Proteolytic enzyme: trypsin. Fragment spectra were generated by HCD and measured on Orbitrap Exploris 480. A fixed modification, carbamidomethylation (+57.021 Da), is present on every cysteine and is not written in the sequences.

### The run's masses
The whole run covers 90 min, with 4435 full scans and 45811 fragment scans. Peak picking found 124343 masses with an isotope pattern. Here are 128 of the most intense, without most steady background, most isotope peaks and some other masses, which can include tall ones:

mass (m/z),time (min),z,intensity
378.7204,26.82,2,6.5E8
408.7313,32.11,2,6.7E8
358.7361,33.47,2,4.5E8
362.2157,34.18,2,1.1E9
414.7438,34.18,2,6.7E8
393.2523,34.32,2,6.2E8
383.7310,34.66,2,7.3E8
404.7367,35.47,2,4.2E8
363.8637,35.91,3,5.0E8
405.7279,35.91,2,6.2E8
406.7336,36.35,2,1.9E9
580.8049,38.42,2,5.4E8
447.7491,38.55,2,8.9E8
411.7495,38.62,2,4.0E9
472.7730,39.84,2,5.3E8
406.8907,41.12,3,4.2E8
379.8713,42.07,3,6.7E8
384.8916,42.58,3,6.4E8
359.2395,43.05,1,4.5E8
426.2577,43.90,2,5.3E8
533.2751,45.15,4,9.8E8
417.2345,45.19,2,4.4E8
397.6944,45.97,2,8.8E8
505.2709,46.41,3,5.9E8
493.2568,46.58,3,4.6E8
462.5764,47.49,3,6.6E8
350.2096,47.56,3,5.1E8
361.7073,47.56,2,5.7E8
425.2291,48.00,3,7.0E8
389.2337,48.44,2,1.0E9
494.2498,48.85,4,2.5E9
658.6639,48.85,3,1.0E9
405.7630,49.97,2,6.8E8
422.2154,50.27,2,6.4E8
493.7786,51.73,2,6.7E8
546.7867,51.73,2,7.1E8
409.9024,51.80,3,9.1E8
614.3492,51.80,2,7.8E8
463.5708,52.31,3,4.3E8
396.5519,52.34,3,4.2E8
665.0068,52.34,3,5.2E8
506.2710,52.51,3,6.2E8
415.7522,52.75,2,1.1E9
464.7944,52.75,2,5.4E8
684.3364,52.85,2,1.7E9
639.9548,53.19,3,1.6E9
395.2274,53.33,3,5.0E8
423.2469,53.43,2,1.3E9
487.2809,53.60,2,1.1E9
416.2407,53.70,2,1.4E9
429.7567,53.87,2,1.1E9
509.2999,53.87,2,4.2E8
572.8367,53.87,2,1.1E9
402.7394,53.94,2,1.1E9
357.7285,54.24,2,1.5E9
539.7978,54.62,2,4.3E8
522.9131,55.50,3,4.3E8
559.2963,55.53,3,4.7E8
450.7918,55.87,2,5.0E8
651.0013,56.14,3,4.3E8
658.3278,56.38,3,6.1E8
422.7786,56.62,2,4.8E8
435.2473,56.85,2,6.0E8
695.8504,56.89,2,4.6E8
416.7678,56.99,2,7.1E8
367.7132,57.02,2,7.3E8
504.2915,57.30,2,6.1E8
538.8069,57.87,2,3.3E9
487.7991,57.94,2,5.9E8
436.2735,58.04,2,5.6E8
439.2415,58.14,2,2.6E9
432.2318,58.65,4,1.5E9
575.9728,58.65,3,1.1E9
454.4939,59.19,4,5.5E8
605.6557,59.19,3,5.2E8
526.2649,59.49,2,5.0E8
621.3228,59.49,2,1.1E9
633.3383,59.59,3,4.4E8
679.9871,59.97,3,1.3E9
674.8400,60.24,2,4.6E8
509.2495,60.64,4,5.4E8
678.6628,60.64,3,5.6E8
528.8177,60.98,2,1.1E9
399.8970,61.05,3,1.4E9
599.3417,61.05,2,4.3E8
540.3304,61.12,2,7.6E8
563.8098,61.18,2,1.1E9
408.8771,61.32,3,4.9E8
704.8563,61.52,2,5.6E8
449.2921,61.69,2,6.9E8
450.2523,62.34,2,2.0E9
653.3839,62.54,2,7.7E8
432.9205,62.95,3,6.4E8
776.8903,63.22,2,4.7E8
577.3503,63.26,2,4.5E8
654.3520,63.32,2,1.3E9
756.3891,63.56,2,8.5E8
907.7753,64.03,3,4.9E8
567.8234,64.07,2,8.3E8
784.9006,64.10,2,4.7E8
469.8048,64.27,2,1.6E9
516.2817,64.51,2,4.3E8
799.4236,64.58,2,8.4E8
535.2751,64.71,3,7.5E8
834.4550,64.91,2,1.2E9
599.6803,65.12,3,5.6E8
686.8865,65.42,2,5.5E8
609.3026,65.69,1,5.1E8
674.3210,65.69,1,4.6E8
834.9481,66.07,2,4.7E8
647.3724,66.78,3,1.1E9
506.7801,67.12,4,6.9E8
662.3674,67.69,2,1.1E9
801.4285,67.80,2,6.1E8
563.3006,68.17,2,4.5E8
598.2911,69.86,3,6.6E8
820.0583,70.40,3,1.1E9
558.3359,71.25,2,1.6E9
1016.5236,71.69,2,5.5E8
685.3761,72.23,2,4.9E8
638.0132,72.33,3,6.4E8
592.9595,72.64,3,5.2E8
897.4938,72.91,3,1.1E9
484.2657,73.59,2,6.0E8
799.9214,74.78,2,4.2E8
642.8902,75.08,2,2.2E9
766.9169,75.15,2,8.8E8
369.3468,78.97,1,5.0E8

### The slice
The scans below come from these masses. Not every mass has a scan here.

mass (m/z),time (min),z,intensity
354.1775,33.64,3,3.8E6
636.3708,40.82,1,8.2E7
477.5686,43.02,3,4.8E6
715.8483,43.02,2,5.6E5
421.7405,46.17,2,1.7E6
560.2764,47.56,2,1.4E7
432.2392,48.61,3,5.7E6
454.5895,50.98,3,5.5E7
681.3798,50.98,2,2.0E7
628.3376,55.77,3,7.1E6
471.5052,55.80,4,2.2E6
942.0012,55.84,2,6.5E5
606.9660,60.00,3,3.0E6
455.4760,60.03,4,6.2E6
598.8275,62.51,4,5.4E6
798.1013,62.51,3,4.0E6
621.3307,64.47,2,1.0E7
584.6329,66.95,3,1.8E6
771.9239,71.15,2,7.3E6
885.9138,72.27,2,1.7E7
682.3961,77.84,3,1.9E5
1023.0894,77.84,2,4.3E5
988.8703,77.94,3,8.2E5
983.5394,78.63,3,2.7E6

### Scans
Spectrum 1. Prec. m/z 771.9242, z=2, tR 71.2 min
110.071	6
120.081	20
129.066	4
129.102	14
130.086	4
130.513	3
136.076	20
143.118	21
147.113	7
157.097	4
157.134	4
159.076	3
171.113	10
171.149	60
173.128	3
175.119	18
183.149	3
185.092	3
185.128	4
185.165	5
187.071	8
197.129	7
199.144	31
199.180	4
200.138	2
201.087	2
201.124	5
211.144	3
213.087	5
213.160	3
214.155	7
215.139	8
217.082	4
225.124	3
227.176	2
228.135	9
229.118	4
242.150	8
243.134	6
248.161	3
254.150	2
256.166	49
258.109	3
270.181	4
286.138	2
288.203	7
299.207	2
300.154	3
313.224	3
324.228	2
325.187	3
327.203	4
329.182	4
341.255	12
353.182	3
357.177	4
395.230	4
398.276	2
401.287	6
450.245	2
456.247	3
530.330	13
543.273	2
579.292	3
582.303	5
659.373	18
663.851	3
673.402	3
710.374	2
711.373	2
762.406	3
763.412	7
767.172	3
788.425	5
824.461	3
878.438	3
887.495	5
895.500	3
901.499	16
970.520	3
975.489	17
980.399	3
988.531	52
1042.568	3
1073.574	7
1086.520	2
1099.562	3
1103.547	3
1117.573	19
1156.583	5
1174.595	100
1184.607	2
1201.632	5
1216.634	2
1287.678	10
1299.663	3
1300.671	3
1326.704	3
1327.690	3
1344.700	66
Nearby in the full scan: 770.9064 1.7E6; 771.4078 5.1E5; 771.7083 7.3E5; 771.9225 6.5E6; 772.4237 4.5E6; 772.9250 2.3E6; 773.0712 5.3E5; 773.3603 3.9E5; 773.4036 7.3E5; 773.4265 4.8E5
Fragment matches: y1+ +R at 175.119; y2+ +L at 288.203; y3+ +I at 401.287; y4+ +E at 530.330; y5+ +E at 659.373; y7+ +EL at 901.499; y8+ +S at 988.531; y9+ +E at 1117.573; y10+ +G at 1174.595; y11+ +L at 1287.678; y12+ +G at 1344.700; b2+ +VV at 199.144; b3+ +G at 256.166; y8-H2O+ at 970.520; y9-H2O+ at 1099.562; y10-H2O+ at 1156.583; y10-NH3++ at 579.292; y12-H2O++ at 663.851; a2+ at 171.149; parent-NH3++ at 763.412; internal VG-CO at 129.102; internal GL-CO at 143.118; internal VG at 157.097; internal GE-CO at 159.076; internal GL at 171.113; internal GE at 187.071; internal IL-CO at 199.180; internal EL-CO at 215.139; internal ES at 217.082; internal EL-H2O at 225.124; internal IL at 227.176; internal GLG at 228.135; internal EL at 243.134; internal VGL at 270.181; internal LGE at 300.154; internal VGLG at 327.203; internal GLGE at 357.177
Assignment: VVGLGESELEEILR
Estimated confidence: high
Probable co-eluting peptide: M[+15.9949]GDTVTFETVIQPDALEFQR, charge 3, m/z 771.71; its peaks: y3+ at 450.245; y7+ at 878.438; y8+ at 975.489; y9+ at 1103.547; y10+ at 1216.634

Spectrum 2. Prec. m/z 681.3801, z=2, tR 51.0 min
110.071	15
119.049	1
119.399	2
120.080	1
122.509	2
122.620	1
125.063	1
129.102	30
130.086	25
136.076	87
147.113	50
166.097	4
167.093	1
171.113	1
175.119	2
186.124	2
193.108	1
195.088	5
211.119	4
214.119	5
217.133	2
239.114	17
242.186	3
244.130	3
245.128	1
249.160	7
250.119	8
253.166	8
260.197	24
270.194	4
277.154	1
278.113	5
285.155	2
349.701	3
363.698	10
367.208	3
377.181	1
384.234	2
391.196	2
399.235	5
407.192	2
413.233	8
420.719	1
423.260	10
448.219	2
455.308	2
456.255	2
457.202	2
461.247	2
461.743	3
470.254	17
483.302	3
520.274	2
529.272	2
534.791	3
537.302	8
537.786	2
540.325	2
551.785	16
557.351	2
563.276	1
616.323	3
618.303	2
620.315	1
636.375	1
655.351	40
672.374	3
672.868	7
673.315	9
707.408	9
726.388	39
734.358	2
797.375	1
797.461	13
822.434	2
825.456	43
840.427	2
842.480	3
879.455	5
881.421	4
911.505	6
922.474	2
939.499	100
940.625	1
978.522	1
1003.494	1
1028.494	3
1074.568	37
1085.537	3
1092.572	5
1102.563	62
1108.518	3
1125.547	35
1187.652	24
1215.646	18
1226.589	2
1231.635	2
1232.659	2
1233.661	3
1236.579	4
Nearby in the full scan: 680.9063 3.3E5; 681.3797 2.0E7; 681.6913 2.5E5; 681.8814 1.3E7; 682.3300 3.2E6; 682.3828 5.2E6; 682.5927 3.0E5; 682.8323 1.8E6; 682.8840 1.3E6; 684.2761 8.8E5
Fragment matches: y1+ +K at 147.113; y2+ +I at 260.197; y3+ +Y at 423.260; y4+ +N at 537.302; y5+ +V at 636.375; y6+ +A at 707.408; y7+ +D at 822.434; y8+ +G at 879.455; y9+ +V at 978.522; y10+ +N at 1092.572; b2+ +IR at 270.194; b3+ +N at 384.234; b4+ +V at 483.302; b5+ +G at 540.325; b6+ +D at 655.351; b7+ +A at 726.388; b7++ at 363.698; b8+ +V at 825.456; b8++ at 413.233; b9+ +N at 939.499; b9++ at 470.254; b10+ +Y at 1102.563; b10++ at 551.785; b11+ +I at 1215.646; y1-H2O+ at 129.102; y1-NH3+ at 130.086; y2-H2O+ at 242.186; y4-NH3+ at 520.274; y10-H2O++ at 537.786; y11-NH3+ at 1231.635; y11-NH3++ at 616.323; b2-NH3+ at 253.166; b3-NH3+ at 367.208; b9-NH3+ at 922.474; b9-H2O++ at 461.247; b9-NH3++ at 461.743; b10-NH3+ at 1085.537; a4+ at 455.308; a8+ at 797.461; a9+ at 911.505; a10+ at 1074.568; a11+ at 1187.652; parent-H2O++ at 672.374; parent-NH3++ at 672.868; internal AV at 171.113; internal NV-CO at 186.124; internal NV at 214.119; internal YI-CO at 249.160; internal NY-CO at 250.119; internal YI at 277.154; internal NY at 278.113; internal AVN at 285.155; internal VNY at 377.181; internal NYI at 391.196; internal AVNY at 448.219; Imm-Y at 136.076
Assignment: IRNVGDAVNYIK
Estimated confidence: high

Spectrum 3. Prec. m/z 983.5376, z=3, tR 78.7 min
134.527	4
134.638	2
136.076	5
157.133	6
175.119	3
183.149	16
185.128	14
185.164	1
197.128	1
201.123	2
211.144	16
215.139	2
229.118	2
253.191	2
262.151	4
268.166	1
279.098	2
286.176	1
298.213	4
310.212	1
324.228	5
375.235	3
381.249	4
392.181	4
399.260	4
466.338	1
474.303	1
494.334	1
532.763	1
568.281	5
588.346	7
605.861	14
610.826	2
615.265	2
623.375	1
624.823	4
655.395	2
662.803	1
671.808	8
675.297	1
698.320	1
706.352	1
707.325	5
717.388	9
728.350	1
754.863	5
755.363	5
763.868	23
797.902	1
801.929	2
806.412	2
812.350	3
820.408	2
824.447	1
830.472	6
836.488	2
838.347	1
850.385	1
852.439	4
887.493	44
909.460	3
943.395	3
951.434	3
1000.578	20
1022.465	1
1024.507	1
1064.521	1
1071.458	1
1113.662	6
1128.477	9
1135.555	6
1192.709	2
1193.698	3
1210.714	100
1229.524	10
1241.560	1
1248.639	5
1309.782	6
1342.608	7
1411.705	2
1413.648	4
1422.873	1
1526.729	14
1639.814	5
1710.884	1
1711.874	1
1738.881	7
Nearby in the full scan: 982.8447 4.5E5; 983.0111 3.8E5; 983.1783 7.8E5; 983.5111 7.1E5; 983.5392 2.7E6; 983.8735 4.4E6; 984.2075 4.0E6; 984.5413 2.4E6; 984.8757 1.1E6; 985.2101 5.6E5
Fragment matches: y1+ +R at 175.119; y2+ +S at 262.151; y3+ +L at 375.235; y4+ +V at 474.303; y5+ +N at 588.346; y6+ +E at 717.388; y7+ +L at 830.472; y8+ +G at 887.493; y9+ +L at 1000.578; y10+ +L at 1113.662; y11+ +P at 1210.714; y11++ at 605.861; y12+ +V at 1309.782; y12++ at 655.395; y13+ +I at 1422.873; b2+ +IA at 185.128; b3+ +L at 298.213; b4+ +T at 399.260; b8+ at 852.439; b9+ +G at 909.460; b11+ +PE at 1135.555; b11++ at 568.281; b12+ +L at 1248.639; b12++ at 624.823; b13+ +Y at 1411.705; b13++ at 706.352; b14+ +D at 1526.729; b14++ at 763.868; b15+ +I at 1639.814; b15++ at 820.408; b16+ +V at 1738.881; y11-H2O+ at 1192.709; y11-NH3+ at 1193.698; b4-H2O+ at 381.249; b14-H2O++ at 754.863; a2+ at 157.133; a8+ at 824.447; a16+ at 1710.884; internal PL-CO at 183.149; internal VP at 197.128; internal LS at 201.123; internal PL at 211.144; internal LT at 215.139; internal DI at 229.118; internal ALT-H2O at 268.166; internal YD at 279.098; internal ALT at 286.176; internal IVP at 310.212; internal PLL at 324.228; internal LYD at 392.181; internal PLLGL at 494.334; internal PLLGLE at 623.375; Imm-Y at 136.076; b14-H2O++ isotope at 755.363; a16+ isotope at 1711.874
Assignment: IALTGQMHGPELYDIVPLLGLENVLSR
Estimated confidence: high

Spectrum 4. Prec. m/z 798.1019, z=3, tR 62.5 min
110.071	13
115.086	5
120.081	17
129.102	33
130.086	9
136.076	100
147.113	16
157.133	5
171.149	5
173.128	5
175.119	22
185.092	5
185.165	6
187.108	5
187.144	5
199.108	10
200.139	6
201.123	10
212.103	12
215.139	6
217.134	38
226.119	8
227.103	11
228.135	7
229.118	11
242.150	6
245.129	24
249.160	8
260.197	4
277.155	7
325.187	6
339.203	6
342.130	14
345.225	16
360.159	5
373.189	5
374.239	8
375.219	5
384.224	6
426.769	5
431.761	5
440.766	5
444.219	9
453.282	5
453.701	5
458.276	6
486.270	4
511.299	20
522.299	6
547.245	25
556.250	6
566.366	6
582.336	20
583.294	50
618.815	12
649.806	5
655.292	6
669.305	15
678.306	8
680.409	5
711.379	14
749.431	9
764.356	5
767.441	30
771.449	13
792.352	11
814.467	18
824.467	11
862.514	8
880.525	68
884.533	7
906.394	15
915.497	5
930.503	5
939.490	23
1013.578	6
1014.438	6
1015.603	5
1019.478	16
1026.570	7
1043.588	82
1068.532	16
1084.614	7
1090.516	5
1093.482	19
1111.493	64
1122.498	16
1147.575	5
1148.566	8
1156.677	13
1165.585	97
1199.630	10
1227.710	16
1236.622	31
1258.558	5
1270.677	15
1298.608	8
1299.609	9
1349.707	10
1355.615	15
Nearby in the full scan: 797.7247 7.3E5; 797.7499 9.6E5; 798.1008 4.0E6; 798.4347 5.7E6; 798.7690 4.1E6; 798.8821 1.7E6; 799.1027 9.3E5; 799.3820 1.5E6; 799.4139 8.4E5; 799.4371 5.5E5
Fragment matches: y1+ +K at 147.113; y2+ +I at 260.197; y3+ +N at 374.239; y4+ +H at 511.299; y5+ +A at 582.336; y6+ +E at 711.379; y7+ +L at 824.467; y8+ +D at 939.490; y9+ +E at 1068.532; y10+ +P at 1165.585; y10++ at 583.294; y11+ +A at 1236.622; y11++ at 618.815; y12+ +I at 1349.707; b4+ at 453.282; b5+ +I at 566.366; b6+ +N at 680.409; b7+ +S at 767.441; b7++ at 384.224; b8+ +L at 880.525; b8++ at 440.766; b9+ +Y at 1043.588; b9++ at 522.299; b10+ +I at 1156.677; b11+ +A at 1227.710; y1-H2O+ at 129.102; y1-NH3+ at 130.086; y10-H2O+ at 1147.575; y10-NH3+ at 1148.566; b7-H2O+ at 749.431; b7-H2O++ at 375.219; b8-H2O+ at 862.514; b8-H2O++ at 431.761; b9-NH3+ at 1026.570; internal SL-CO at 173.128; internal PE-CO at 199.108; internal NI-CO at 200.139; internal SL at 201.123; internal PN at 212.103; internal PE at 227.103; internal NI at 228.135; internal DL at 229.118; internal LY-CO at 249.160; internal LY at 277.155; internal PNI at 325.187; internal PED at 342.130; internal PEDLEA at 655.292; Imm-H at 110.071; Imm-Y at 136.076
Assignment: KPNIINSLYIAPEDLEAHNIK
Estimated confidence: high

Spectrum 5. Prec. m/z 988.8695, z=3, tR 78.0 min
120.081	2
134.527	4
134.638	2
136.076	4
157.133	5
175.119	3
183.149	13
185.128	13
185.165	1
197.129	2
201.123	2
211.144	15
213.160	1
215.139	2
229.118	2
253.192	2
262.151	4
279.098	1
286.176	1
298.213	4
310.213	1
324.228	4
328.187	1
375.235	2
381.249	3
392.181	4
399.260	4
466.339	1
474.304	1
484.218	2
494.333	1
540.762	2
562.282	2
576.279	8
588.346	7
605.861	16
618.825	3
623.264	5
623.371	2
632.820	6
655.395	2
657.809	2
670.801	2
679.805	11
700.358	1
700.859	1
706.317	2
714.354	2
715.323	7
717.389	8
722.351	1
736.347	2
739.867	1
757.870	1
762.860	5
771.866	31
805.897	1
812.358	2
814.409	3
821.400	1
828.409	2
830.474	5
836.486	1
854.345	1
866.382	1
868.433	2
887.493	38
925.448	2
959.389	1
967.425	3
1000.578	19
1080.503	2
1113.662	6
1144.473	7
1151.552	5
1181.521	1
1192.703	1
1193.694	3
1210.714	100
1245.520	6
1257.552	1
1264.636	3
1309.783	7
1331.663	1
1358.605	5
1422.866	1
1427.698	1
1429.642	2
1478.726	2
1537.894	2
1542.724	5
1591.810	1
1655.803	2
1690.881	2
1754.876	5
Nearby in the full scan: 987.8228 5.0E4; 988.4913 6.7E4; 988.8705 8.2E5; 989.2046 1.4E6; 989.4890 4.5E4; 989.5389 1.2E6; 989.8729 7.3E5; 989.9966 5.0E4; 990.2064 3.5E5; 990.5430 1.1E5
Compared with scan 3, the neutral mass is about 16.00 Da heavier. The peaks in common include that scan's y8+, y9+, y10+, y11+, y11++, y12+, y12++ and y13+. Shifted by that mass, divided by the ion's charge: scan 3's b8+ to 868.433, b9+ to 925.448, b11+ to 1151.552, b11++ to 576.279, b12+ to 1264.636.
Fragment matches: y1+ +R at 175.119; y2+ +S at 262.151; y3+ +L at 375.235; y4+ +V at 474.304; y5+ +N at 588.346; y6+ +E at 717.389; y7+ +L at 830.474; y8+ +G at 887.493; y9+ +L at 1000.578; y10+ +L at 1113.662; y11+ +P at 1210.714; y11++ at 605.861; y12+ +V at 1309.783; y12++ at 655.395; y13+ +I at 1422.866; y14+ +D at 1537.894; b2+ +IA at 185.128; b3+ +L at 298.213; b4+ +T at 399.260; b8+ at 868.433; b9+ +G at 925.448; b11+ +PE at 1151.552; b11++ at 576.279; b12+ +L at 1264.636; b12++ at 632.820; b13+ +Y at 1427.698; b13++ at 714.354; b14+ +D at 1542.724; b14++ at 771.866; b15+ +I at 1655.803; b15++ at 828.409; b16+ +V at 1754.876; y6-NH3+ at 700.358; y11-H2O+ at 1192.703; y11-NH3+ at 1193.694; b4-H2O+ at 381.249; b14-CH4SO+ at 1478.726; b14-H2O++ at 762.860; b15-CH4SO+ at 1591.810; b16-CH4SO+ at 1690.881; a2+ at 157.133; internal PL-CO at 183.149; internal IV-CO at 185.165; internal VP at 197.129; internal LS at 201.123; internal PL at 211.144; internal IV at 213.160; internal LT at 215.139; internal DI at 229.118; internal YD at 279.098; internal ALT at 286.176; internal IVP at 310.213; internal PLL at 324.228; internal DIV at 328.187; internal LYD at 392.181; internal PLLGL at 494.333; Imm-Y at 136.076
Assignment: IALTGQM[+15.9949]HGPELYDIVPLLGLENVLSR
Estimated confidence: high

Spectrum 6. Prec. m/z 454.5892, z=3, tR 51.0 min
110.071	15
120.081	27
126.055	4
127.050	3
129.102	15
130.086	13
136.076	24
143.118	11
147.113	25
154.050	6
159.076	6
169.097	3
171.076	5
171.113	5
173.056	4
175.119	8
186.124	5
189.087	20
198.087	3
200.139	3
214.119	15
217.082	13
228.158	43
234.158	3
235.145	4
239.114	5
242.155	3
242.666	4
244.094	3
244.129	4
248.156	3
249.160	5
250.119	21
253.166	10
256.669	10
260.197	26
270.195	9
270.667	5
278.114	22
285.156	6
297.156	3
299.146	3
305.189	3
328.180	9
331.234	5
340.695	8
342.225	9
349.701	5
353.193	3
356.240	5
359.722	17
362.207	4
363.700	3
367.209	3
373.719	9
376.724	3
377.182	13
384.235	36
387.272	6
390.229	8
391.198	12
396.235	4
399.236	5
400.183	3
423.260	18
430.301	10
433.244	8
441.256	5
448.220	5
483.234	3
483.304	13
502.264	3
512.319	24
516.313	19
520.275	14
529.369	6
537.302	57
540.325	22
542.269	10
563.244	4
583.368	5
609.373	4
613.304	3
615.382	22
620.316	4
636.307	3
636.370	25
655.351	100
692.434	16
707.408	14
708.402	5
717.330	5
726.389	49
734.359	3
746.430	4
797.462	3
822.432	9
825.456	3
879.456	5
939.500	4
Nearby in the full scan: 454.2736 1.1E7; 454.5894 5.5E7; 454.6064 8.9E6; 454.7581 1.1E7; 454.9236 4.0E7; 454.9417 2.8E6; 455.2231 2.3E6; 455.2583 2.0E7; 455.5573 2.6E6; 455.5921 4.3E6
Same neutral mass as scan 2, at another charge and at about the same time. The peaks in common include that scan's y1+, y2+, y3+, y4+, y5+, y6+, y7+ and y8+.
Fragment matches: y1+ +K at 147.113; y2+ +I at 260.197; y3+ +Y at 423.260; y4+ +N at 537.302; y5+ +V at 636.370; y6+ +A at 707.408; y7+ +D at 822.432; y8+ +G at 879.456; b2+ +IR at 270.195; b3+ +N at 384.235; b4+ +V at 483.304; b4++ at 242.155; b5+ +G at 540.325; b5++ at 270.667; b6+ +D at 655.351; b6++ at 328.180; b7+ +A at 726.389; b7++ at 363.700; b8+ +V at 825.456; b9+ +N at 939.500; y1-H2O+ at 129.102; y1-NH3+ at 130.086; y4-NH3+ at 520.275; b2-NH3+ at 253.166; b3-NH3+ at 367.209; a3+ at 356.240; a8+ at 797.462; internal AV-CO at 143.118; internal AV at 171.113; internal GD at 173.056; internal NV-CO at 186.124; internal NV at 214.119; internal GDA at 244.094; internal NY-CO at 250.119; internal NY at 278.114; internal AVN at 285.156; internal VNY at 377.182; internal NYI at 391.198; internal DAVN at 400.183; internal AVNY at 448.220; Imm-Y at 136.076
Assignment: IRNVGDAVNYIK
Estimated confidence: high
Probable co-eluting peptide: LREIPHVEIVR, charge 3, m/z 454.27; its peaks: y1+ at 175.119; y3+ at 387.272; b3+ at 399.236; b4+ at 512.319; y4+ at 516.313; b5+ at 609.373; y5+ at 615.382; b6+ at 746.430

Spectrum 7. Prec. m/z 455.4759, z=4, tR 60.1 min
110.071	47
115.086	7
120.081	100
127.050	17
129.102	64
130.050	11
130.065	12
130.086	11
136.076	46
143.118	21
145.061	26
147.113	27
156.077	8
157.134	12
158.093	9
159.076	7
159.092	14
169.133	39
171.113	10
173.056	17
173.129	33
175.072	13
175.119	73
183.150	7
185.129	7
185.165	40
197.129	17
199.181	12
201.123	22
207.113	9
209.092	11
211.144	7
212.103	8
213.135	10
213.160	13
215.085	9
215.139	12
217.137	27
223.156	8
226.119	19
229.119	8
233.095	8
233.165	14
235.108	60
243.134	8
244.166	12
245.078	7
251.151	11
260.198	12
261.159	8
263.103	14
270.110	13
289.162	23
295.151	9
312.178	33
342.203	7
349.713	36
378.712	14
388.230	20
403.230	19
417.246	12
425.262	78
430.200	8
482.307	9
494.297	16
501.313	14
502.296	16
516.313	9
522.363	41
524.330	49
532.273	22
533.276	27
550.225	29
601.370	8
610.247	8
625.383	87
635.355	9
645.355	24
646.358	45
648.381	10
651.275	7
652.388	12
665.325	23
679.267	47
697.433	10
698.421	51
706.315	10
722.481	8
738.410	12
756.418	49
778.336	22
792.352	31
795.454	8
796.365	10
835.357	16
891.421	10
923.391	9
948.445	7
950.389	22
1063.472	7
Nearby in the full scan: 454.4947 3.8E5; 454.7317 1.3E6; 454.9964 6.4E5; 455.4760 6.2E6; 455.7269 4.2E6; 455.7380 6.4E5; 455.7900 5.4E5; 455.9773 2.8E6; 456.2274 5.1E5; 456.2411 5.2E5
Fragment matches: y1+ +R at 175.119; y2+ +H at 312.178; y3+ +I at 425.262; y3++ at 213.135; y4+ +V at 524.330; y5+ +T at 625.383; y6+ +M at 756.418; y6++ at 378.712; b2+ +DG at 173.056; b6+ at 706.315; b8+ +DE at 950.389; b9+ +I at 1063.472; y1-NH3+ at 158.093; y2-NH3+ at 295.151; y6-H2O+ at 738.410; a2+ at 145.061; internal DRYD at 550.225; Imm-H at 110.071; Imm-Y at 136.076
Assignment: DGVDRYDEIMTVIHR
Estimated confidence: high
Probable co-eluting peptide: DSFFNHEIKPVIVGGR, charge 4, m/z 454.49; its peaks: y3+ at 289.162; y4+ at 388.230; y5+ at 501.313; y7+ at 697.433

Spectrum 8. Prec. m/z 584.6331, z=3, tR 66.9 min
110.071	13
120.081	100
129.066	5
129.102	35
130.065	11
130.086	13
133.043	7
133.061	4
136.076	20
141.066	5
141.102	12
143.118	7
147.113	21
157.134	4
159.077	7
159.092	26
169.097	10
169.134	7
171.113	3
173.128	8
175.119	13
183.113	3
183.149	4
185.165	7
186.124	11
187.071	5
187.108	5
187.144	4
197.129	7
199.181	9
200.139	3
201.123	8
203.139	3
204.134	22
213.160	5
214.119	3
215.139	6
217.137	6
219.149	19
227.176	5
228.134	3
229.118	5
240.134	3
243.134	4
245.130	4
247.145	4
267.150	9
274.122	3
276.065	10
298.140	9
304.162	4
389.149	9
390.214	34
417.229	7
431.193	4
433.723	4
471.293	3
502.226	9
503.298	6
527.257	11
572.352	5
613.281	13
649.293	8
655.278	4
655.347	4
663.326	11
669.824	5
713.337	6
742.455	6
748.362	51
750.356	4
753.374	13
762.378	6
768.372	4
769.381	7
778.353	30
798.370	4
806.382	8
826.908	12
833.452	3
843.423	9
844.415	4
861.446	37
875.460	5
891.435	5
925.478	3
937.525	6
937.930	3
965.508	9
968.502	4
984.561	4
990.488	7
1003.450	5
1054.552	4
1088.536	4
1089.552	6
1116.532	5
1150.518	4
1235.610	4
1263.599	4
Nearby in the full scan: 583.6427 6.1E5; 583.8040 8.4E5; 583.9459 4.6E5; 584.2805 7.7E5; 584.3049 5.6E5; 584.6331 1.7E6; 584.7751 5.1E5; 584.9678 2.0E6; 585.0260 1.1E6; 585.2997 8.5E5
Fragment matches: y1+ +K at 147.113; y2+ +G at 204.134; y3+ +W at 390.214; y4+ +I at 503.298; y5+ +C at 663.326; y6+ +D at 778.353; y7+ +I at 891.435; y12++ at 753.374; y13++ +F at 826.908; b2+ +VF at 247.145; b6+ at 748.362; b7+ +L at 861.446; b9+ +ID at 1089.552; y1-H2O+ at 129.102; y1-NH3+ at 130.086; y2-H2O+ at 186.124; y2-NH3+ at 187.108; b7-NH3+ at 844.415; a2+ at 219.149; a7+ at 833.452; internal LI-CO at 199.181; internal DL-CO at 201.123; internal LI at 227.176; internal DL at 229.118; internal CI at 274.122; internal DC at 276.065; internal IDC at 389.149; internal TRED at 502.226; Imm-F at 120.081; Imm-C(cam) at 133.043; Imm-W at 159.092
Assignment: VFTREDLIDCIWGK
Estimated confidence: high

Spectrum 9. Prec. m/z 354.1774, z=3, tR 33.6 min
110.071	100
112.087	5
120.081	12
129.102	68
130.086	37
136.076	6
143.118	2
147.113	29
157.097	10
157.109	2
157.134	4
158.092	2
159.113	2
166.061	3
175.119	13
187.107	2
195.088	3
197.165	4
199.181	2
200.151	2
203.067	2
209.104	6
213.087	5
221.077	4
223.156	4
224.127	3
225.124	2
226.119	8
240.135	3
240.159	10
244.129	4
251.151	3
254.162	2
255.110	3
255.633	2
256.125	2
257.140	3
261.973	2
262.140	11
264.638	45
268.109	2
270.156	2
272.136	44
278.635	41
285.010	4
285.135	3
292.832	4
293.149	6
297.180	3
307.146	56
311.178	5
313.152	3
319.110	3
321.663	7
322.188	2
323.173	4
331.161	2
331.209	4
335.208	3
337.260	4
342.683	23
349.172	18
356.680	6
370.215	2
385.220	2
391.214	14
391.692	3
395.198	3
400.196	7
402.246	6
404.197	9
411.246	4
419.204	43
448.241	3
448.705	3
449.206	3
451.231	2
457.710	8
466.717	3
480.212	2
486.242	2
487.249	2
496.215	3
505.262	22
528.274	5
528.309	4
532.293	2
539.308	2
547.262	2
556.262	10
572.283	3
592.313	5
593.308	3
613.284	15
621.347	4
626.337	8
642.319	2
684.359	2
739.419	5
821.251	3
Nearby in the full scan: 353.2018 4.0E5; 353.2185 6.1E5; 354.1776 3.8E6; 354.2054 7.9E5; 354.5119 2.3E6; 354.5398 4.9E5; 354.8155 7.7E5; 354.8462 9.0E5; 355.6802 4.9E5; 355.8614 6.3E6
Fragment matches: y1+ +K at 147.113; y2+ +D at 262.140; y3+ +S at 349.172; y4+ +V at 448.241; y5+ +G at 505.262; y6+ +H at 642.319; y6++ at 321.663; y7++ +F at 395.198; b2+ +RD at 272.136; b3+ +F at 419.204; b4+ +H at 556.262; b4++ at 278.635; b5+ +G at 613.284; b5++ at 307.146; b6++ +V at 356.680; b7++ +S at 400.196; b8++ +D at 457.710; y1-H2O+ at 129.102; y1-NH3+ at 130.086; y2-H2O+ at 244.129; y3-H2O+ at 331.161; y5-H2O+ at 487.249; y6-NH3++ at 313.152; b2-NH3+ at 255.110; b8-H2O++ at 448.705; a3+ at 391.214; internal GV at 157.097; internal VS-CO at 159.113; internal VS at 187.107; internal HG at 195.088; internal SD at 203.067; internal FH-CO at 257.140; internal FH at 285.135; Imm-H at 110.071; Imm-R-NH3 at 112.087; Imm-F at 120.081; b8-H2O++ isotope at 449.206
Assignment: RDFHGVSDK
Estimated confidence: high

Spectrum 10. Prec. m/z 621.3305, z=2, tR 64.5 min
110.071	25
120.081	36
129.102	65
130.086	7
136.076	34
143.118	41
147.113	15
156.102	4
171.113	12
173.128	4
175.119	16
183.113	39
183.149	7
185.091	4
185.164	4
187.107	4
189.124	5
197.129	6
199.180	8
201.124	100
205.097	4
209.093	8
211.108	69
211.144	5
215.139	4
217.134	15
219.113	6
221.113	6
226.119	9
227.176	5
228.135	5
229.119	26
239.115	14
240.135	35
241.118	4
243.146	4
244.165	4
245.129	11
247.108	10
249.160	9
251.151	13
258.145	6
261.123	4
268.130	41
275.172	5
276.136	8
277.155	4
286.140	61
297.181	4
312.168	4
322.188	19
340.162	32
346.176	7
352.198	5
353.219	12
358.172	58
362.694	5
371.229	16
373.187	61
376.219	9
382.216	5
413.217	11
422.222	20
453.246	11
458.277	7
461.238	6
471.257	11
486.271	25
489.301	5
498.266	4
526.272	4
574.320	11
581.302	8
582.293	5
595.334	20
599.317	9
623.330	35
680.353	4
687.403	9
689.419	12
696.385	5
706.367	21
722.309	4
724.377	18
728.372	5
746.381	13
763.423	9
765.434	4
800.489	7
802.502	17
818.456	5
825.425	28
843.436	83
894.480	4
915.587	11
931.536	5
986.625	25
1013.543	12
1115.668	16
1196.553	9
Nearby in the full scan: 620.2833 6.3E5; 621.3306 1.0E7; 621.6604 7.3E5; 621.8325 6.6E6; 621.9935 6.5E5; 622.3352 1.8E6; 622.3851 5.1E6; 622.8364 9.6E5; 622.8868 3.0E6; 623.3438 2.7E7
Fragment matches: y2+ +TT at 221.113; y3+ +H at 358.172; y4+ +I at 471.257; y5+ +Q at 599.317; y6+ +F at 746.381; y7+ +P at 843.436; y7++ at 422.222; y9+ +GL at 1013.543; b2+ +EV at 229.119; b3+ +G at 286.140; y3-H2O+ at 340.162; y4-H2O+ at 453.246; y5-H2O+ at 581.302; y5-NH3+ at 582.293; y6-H2O+ at 728.372; y7-H2O+ at 825.425; y7-H2O++ at 413.217; y9-H2O++ at 498.266; b2-H2O+ at 211.108; b3-H2O+ at 268.130; a2+ at 201.124; a3+ at 258.145; internal GL-CO at 143.118; internal GL at 171.113; internal LP-CO at 183.149; internal LP at 211.144; internal PF-CO at 217.134; internal HT at 239.115; internal PF at 245.129; internal IH at 251.151; internal FQ at 276.136; internal IHT at 352.198; internal PFQ at 373.187; internal LPFQ at 486.271; internal PFQIH at 623.330; internal PFQIHT at 724.377; Imm-H at 110.071; Imm-F at 120.081
Assignment: EVGLPFQIHTT
Estimated confidence: high

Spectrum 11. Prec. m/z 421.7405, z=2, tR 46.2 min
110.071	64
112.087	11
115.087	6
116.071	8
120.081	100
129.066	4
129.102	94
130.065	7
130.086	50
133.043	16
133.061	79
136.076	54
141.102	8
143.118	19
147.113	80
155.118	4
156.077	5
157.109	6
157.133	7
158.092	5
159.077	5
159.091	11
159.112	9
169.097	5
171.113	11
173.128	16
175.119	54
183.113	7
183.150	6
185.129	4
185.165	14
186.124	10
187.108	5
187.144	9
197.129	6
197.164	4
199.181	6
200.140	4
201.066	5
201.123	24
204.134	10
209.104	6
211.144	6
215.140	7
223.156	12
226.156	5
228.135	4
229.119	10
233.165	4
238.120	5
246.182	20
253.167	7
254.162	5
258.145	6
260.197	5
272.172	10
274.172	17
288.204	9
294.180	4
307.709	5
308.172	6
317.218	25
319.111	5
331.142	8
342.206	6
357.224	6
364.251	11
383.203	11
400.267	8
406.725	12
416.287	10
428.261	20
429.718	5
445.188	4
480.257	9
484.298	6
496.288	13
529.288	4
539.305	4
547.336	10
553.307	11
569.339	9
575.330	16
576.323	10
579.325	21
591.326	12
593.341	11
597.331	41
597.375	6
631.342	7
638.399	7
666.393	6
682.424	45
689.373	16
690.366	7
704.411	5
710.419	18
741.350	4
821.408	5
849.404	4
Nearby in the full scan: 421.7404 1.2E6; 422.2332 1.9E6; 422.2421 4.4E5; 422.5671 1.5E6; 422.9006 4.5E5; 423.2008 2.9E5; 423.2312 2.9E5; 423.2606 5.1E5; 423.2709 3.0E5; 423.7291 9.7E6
Fragment matches: y1+ +N at 133.061; b2+ +RP at 254.162; b3+ +E at 383.203; b4+ +I at 496.288; b5+ +T at 597.331; b6+ +I at 710.419; y2-H2O+ at 228.135; y2-NH3+ at 229.119; b5-H2O+ at 579.325; a5+ at 569.339; a6+ at 682.424; Imm-R-NH3 at 112.087
Assignment: RPEITIN
Estimated confidence: low

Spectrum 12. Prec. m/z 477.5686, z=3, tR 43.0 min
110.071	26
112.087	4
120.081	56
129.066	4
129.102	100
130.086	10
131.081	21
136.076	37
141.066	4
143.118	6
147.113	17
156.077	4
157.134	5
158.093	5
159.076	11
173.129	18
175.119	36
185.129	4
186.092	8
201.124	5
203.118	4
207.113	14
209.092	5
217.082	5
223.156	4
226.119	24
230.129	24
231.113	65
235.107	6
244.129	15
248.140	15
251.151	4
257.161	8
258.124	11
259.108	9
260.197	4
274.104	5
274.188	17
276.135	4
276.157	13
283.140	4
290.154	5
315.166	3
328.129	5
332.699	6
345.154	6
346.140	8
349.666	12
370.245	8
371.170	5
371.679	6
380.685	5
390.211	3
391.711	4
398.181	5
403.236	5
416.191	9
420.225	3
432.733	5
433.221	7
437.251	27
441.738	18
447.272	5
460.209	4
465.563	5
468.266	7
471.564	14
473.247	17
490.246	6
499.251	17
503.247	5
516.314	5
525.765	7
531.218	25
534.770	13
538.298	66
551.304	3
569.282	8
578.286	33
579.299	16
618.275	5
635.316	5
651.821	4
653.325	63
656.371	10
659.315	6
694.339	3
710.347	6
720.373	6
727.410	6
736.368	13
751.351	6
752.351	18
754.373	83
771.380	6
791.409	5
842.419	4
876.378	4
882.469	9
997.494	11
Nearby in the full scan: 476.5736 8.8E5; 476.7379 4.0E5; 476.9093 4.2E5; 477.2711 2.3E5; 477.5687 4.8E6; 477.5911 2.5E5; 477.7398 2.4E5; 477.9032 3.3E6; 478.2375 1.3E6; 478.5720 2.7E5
Fragment matches: y1+ +R at 175.119; y2+ +V at 274.188; y3+ +Y at 437.251; y4+ +T at 538.298; y5+ +D at 653.325; y6+ +T at 754.373; y7+ +K at 882.469; y7++ at 441.738; y8+ +D at 997.494; y8++ at 499.251; y9++ +A at 534.770; y10++ +S at 578.286; y11++ +F at 651.821; b2+ +QF at 276.135; y1-NH3+ at 158.093; y2-NH3+ at 257.161; y3-NH3+ at 420.225; y5-H2O+ at 635.316; y6-H2O+ at 736.368; y7-H2O++ at 432.733; y7-NH3++ at 433.221; y8-H2O++ at 490.246; y9-H2O++ at 525.765; y10-H2O++ at 569.282; b2-H2O+ at 258.124; b2-NH3+ at 259.108; b3-H2O+ at 345.154; b3-NH3+ at 346.140; b4-H2O+ at 416.191; b5-H2O+ at 531.218; b6-H2O+ at 659.315; b7-H2O++ at 380.685; b8-NH3+ at 876.378; a2+ at 248.140; parent-H2O+++ at 471.564; internal SA-CO at 131.081; internal SA-H2O at 141.066; internal SA at 159.076; internal FS-CO at 207.113; internal TD at 217.082; internal FS at 235.107; internal DK at 244.129; internal SAD at 274.104; internal ADK at 315.166; Imm-R-NH3 at 112.087; Imm-F at 120.081; Imm-Y at 136.076
Assignment: QFSADKTDTYVR
Estimated confidence: high

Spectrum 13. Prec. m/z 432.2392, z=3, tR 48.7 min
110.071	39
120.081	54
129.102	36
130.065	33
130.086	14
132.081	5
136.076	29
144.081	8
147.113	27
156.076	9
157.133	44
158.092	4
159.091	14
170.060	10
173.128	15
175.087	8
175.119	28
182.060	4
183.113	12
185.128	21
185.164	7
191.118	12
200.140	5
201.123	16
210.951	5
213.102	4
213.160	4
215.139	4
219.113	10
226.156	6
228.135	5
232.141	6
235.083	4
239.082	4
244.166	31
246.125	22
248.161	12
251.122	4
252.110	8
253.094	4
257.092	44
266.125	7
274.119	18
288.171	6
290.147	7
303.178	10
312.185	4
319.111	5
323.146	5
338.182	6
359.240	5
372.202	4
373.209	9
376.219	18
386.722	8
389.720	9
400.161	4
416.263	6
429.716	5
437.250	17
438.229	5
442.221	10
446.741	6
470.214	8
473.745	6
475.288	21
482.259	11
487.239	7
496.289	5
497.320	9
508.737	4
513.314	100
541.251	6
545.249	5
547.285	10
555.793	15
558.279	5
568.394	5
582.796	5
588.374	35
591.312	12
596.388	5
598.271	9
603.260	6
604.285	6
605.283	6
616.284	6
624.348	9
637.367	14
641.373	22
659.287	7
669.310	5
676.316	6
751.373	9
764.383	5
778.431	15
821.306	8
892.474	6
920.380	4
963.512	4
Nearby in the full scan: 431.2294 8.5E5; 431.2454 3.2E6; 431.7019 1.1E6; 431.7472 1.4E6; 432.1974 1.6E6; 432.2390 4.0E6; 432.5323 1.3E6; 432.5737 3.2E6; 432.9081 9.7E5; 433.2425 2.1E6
Fragment matches: y1+ +R at 175.119; y2+ +G at 232.141; y3+ +A at 303.178; y4+ +L at 416.263; y5+ +P at 513.314; y6+ +Q at 641.373; y7+ +H at 778.431; y7++ at 389.720; y8+ +N at 892.474; y8++ at 446.741; y9+ +A at 963.512; y9++ at 482.259; y10++ +F at 555.793; y11++ +A at 591.312; b2+ +LA at 185.128; y1-NH3+ at 158.092; y5-NH3+ at 496.289; y6-NH3+ at 624.348; y8-NH3++ at 438.229; y9-NH3++ at 473.745; y10-NH3++ at 547.285; y11-NH3++ at 582.796; b7-H2O+ at 764.383; a2+ at 157.133; internal ANH at 323.146; internal FANH at 470.214; Imm-H at 110.071; Imm-F at 120.081
Assignment: LAFANHQPLAGR
Estimated confidence: high

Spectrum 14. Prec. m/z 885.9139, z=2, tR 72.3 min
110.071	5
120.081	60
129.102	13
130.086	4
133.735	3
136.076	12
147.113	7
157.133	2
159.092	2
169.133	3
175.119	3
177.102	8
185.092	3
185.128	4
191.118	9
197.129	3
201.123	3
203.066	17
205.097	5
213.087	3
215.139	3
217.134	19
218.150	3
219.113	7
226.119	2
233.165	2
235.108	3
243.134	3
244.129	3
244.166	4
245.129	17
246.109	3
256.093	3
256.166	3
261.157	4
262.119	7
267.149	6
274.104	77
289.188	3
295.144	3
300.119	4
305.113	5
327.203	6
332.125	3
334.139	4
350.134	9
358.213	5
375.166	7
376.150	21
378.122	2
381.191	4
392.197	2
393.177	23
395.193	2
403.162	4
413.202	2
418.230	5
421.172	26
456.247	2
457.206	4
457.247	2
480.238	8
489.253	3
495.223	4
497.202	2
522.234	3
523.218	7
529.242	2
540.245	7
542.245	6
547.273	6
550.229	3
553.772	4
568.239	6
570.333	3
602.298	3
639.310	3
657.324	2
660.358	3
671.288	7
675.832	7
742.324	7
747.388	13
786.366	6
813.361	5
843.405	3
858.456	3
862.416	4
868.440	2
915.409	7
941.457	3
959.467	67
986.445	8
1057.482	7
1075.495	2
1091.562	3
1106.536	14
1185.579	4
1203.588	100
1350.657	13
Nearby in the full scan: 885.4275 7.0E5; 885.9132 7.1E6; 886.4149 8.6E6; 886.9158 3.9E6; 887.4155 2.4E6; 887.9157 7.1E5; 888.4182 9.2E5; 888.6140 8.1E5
Fragment matches: y1+ +K at 147.113; y2+ +A at 218.150; y3+ +A at 289.188; y4+ +E at 418.230; y5+ +E at 547.273; y6+ +L at 660.358; y7+ +S at 747.388; y8+ +D at 862.416; y9+ +P at 959.467; y9++ at 480.238; y10+ +F at 1106.536; y10++ at 553.772; y11+ +P at 1203.588; y11++ at 602.298; y12+ +F at 1350.657; y12++ at 675.832; b2+ +SD at 203.066; b3+ +A at 274.104; b4+ +F at 421.172; b5+ +F at 568.239; y1-H2O+ at 129.102; y1-NH3+ at 130.086; y2-NH3+ at 201.123; y9-H2O+ at 941.457; y11-H2O+ at 1185.579; b3-H2O+ at 256.093; b4-H2O+ at 403.162; b5-H2O+ at 550.229; a3+ at 246.109; a4+ at 393.177; a5+ at 540.245; internal PD-CO at 185.092; internal AF-CO at 191.118; internal PD at 213.087; internal LE-CO at 215.139; internal FP-CO at 217.134; internal AF at 219.113; internal LE at 243.134; internal FP at 245.129; internal FF-CO at 267.149; internal FF at 295.144; internal PDS at 300.119; internal DAF at 334.139; internal FFP at 392.197; internal PDSL at 413.202; internal PFPD at 457.206; internal FPFP at 489.253; internal PDSLE at 542.245; internal PFPDSL at 657.324; internal PDSLEE at 671.288; Imm-F at 120.081
Assignment: SDAFFPFPDSLEEAAK
Estimated confidence: high

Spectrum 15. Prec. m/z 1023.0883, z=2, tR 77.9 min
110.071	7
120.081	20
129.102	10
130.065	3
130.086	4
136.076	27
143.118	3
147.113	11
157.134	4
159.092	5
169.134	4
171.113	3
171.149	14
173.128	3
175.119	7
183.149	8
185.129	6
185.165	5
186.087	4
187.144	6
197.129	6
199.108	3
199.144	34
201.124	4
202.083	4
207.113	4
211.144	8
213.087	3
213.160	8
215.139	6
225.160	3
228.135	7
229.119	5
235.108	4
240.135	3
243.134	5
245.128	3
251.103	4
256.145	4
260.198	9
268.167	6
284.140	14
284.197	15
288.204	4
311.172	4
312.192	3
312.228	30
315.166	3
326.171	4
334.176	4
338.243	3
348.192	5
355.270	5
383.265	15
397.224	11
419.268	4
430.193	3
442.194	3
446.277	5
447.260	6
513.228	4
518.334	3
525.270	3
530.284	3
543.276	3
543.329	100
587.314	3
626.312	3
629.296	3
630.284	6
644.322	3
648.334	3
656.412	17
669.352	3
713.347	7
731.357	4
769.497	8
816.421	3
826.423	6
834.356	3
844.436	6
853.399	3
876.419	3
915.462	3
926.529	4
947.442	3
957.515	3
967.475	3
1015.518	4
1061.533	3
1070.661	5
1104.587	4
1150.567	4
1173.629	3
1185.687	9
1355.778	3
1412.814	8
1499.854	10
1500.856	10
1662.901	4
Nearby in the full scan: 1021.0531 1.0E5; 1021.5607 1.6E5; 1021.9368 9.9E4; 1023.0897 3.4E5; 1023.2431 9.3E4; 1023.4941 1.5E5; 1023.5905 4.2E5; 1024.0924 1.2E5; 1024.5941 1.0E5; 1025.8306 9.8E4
Fragment matches: y1+ +K at 147.113; y2+ +L at 260.198; y3+ +W at 446.277; y4+ +P at 543.329; y5+ +I at 656.412; y6+ +I at 769.497; y9+ +TSI at 1070.661; y10+ +D at 1185.687; y13+ +GGL at 1412.814; y14+ +S at 1499.854; y15+ +Y at 1662.901; b2+ +VV at 199.144; b3+ +L at 312.228; b4+ +A at 383.265; y1-H2O+ at 129.102; y1-NH3+ at 130.086; a2+ at 171.149; a4+ at 355.270; internal GL-CO at 143.118; internal LA-CO at 157.134; internal GL at 171.113; internal SI-CO at 173.128; internal IP-CO at 183.149; internal LA at 185.129; internal VL-CO at 185.165; internal SI at 201.124; internal SGG at 202.083; internal AY-CO at 207.113; internal IP at 211.144; internal VL at 213.160; internal GGL at 228.135; internal LD at 229.119; internal AY at 235.108; internal YS at 251.103; internal PW-CO at 256.145; internal PW at 284.140; internal VLA at 284.197; internal SGGL at 315.166; internal LAY at 348.192; internal IPW at 397.224; internal VLAY at 447.260; Imm-Y at 136.076; Imm-W at 159.092; y14+ isotope at 1500.856
Assignment: VVLAYSGGLDTSIIIPWLK
Estimated confidence: high

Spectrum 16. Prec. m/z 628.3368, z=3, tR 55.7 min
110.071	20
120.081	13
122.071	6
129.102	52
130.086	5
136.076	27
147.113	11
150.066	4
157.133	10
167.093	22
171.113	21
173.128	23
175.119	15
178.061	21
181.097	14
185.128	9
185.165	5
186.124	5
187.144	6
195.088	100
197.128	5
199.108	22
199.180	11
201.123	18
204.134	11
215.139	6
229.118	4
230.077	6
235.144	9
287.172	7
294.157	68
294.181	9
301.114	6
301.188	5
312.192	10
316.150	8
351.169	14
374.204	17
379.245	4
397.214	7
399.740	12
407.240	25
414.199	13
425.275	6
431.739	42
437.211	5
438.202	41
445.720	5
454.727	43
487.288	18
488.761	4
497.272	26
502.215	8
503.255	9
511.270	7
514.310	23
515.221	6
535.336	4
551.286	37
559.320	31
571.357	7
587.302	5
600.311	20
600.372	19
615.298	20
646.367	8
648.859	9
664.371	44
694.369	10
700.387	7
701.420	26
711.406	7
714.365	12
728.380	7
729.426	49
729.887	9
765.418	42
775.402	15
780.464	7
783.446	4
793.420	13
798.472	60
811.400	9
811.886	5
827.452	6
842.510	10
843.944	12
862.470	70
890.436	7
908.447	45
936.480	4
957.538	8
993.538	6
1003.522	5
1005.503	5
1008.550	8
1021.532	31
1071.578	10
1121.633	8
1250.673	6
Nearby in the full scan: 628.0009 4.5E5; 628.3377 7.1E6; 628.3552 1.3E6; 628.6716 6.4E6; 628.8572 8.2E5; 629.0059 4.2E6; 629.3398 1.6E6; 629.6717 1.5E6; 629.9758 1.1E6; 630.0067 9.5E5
Fragment matches: y1+ +K at 147.113; y2+ +G at 204.134; y3+ +M[+15.9949] at 351.169; y4+ +S at 438.202; y5+ +L at 551.286; y7+ +TL at 765.418; y8+ +P at 862.470; y8++ at 431.739; b2+ +GH at 195.088; b3+ +V at 294.157; b4+ +I at 407.240; b5+ +K at 535.336; b6+ +E at 664.371; b7+ +E at 793.420; b7++ at 397.214; b8+ +D at 908.447; b8++ at 454.727; b9+ +I at 1021.532; b9++ at 511.270; y1-H2O+ at 129.102; y1-NH3+ at 130.086; y2-H2O+ at 186.124; y3-CH4SO+ at 287.172; y5-CH4SO+ at 487.288; y6-CH4SO+ at 600.372; y7-CH4SO+ at 701.420; y7-H2O++ at 374.204; y8-CH4SO+ at 798.472; y8-CH4SO++ at 399.740; y9-H2O+ at 957.538; b6-H2O+ at 646.367; b7-H2O+ at 775.402; b8-H2O+ at 890.436; b8-H2O++ at 445.720; b9-H2O+ at 1003.522; a2+ at 167.093; a4+ at 379.245; a9+ at 993.538; internal PT-CO at 171.113; internal LS-CO at 173.128; internal PT-H2O at 181.097; internal TL-CO at 187.144; internal TL-H2O at 197.128; internal PT at 199.108; internal LS at 201.123; internal TL at 215.139; internal DI at 229.118; internal IPT-H2O at 294.181; internal IPT at 312.192; internal IPTL at 425.275; internal KEED at 502.215; Imm-H at 110.071
Assignment: GHVIKEEDIPTLLSM[+15.9949]GK
Estimated confidence: high

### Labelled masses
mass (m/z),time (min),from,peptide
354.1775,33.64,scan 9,RDFHGVSDK
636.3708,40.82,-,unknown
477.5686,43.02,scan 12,QFSADKTDTYVR
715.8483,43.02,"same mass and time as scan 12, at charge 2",QFSADKTDTYVR
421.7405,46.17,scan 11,RPEITIN (only a guess)
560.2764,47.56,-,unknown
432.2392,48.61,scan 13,LAFANHQPLAGR
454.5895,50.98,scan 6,IRNVGDAVNYIK
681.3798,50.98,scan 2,IRNVGDAVNYIK
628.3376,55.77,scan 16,GHVIKEEDIPTLLSM[+15.9949]GK
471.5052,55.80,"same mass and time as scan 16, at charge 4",GHVIKEEDIPTLLSM[+15.9949]GK
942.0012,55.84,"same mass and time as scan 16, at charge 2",GHVIKEEDIPTLLSM[+15.9949]GK
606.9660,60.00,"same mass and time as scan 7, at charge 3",DGVDRYDEIMTVIHR
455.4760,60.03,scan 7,DGVDRYDEIMTVIHR
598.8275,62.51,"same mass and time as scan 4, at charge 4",KPNIINSLYIAPEDLEAHNIK
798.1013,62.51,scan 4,KPNIINSLYIAPEDLEAHNIK
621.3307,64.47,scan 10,EVGLPFQIHTT
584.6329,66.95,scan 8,VFTREDLIDCIWGK
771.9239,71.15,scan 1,VVGLGESELEEILR
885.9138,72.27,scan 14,SDAFFPFPDSLEEAAK
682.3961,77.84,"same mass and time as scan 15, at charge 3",VVLAYSGGLDTSIIIPWLK
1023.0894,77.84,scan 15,VVLAYSGGLDTSIIIPWLK
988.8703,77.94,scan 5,IALTGQM[+15.9949]HGPELYDIVPLLGLENVLSR
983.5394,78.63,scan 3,IALTGQMHGPELYDIVPLLGLENVLSR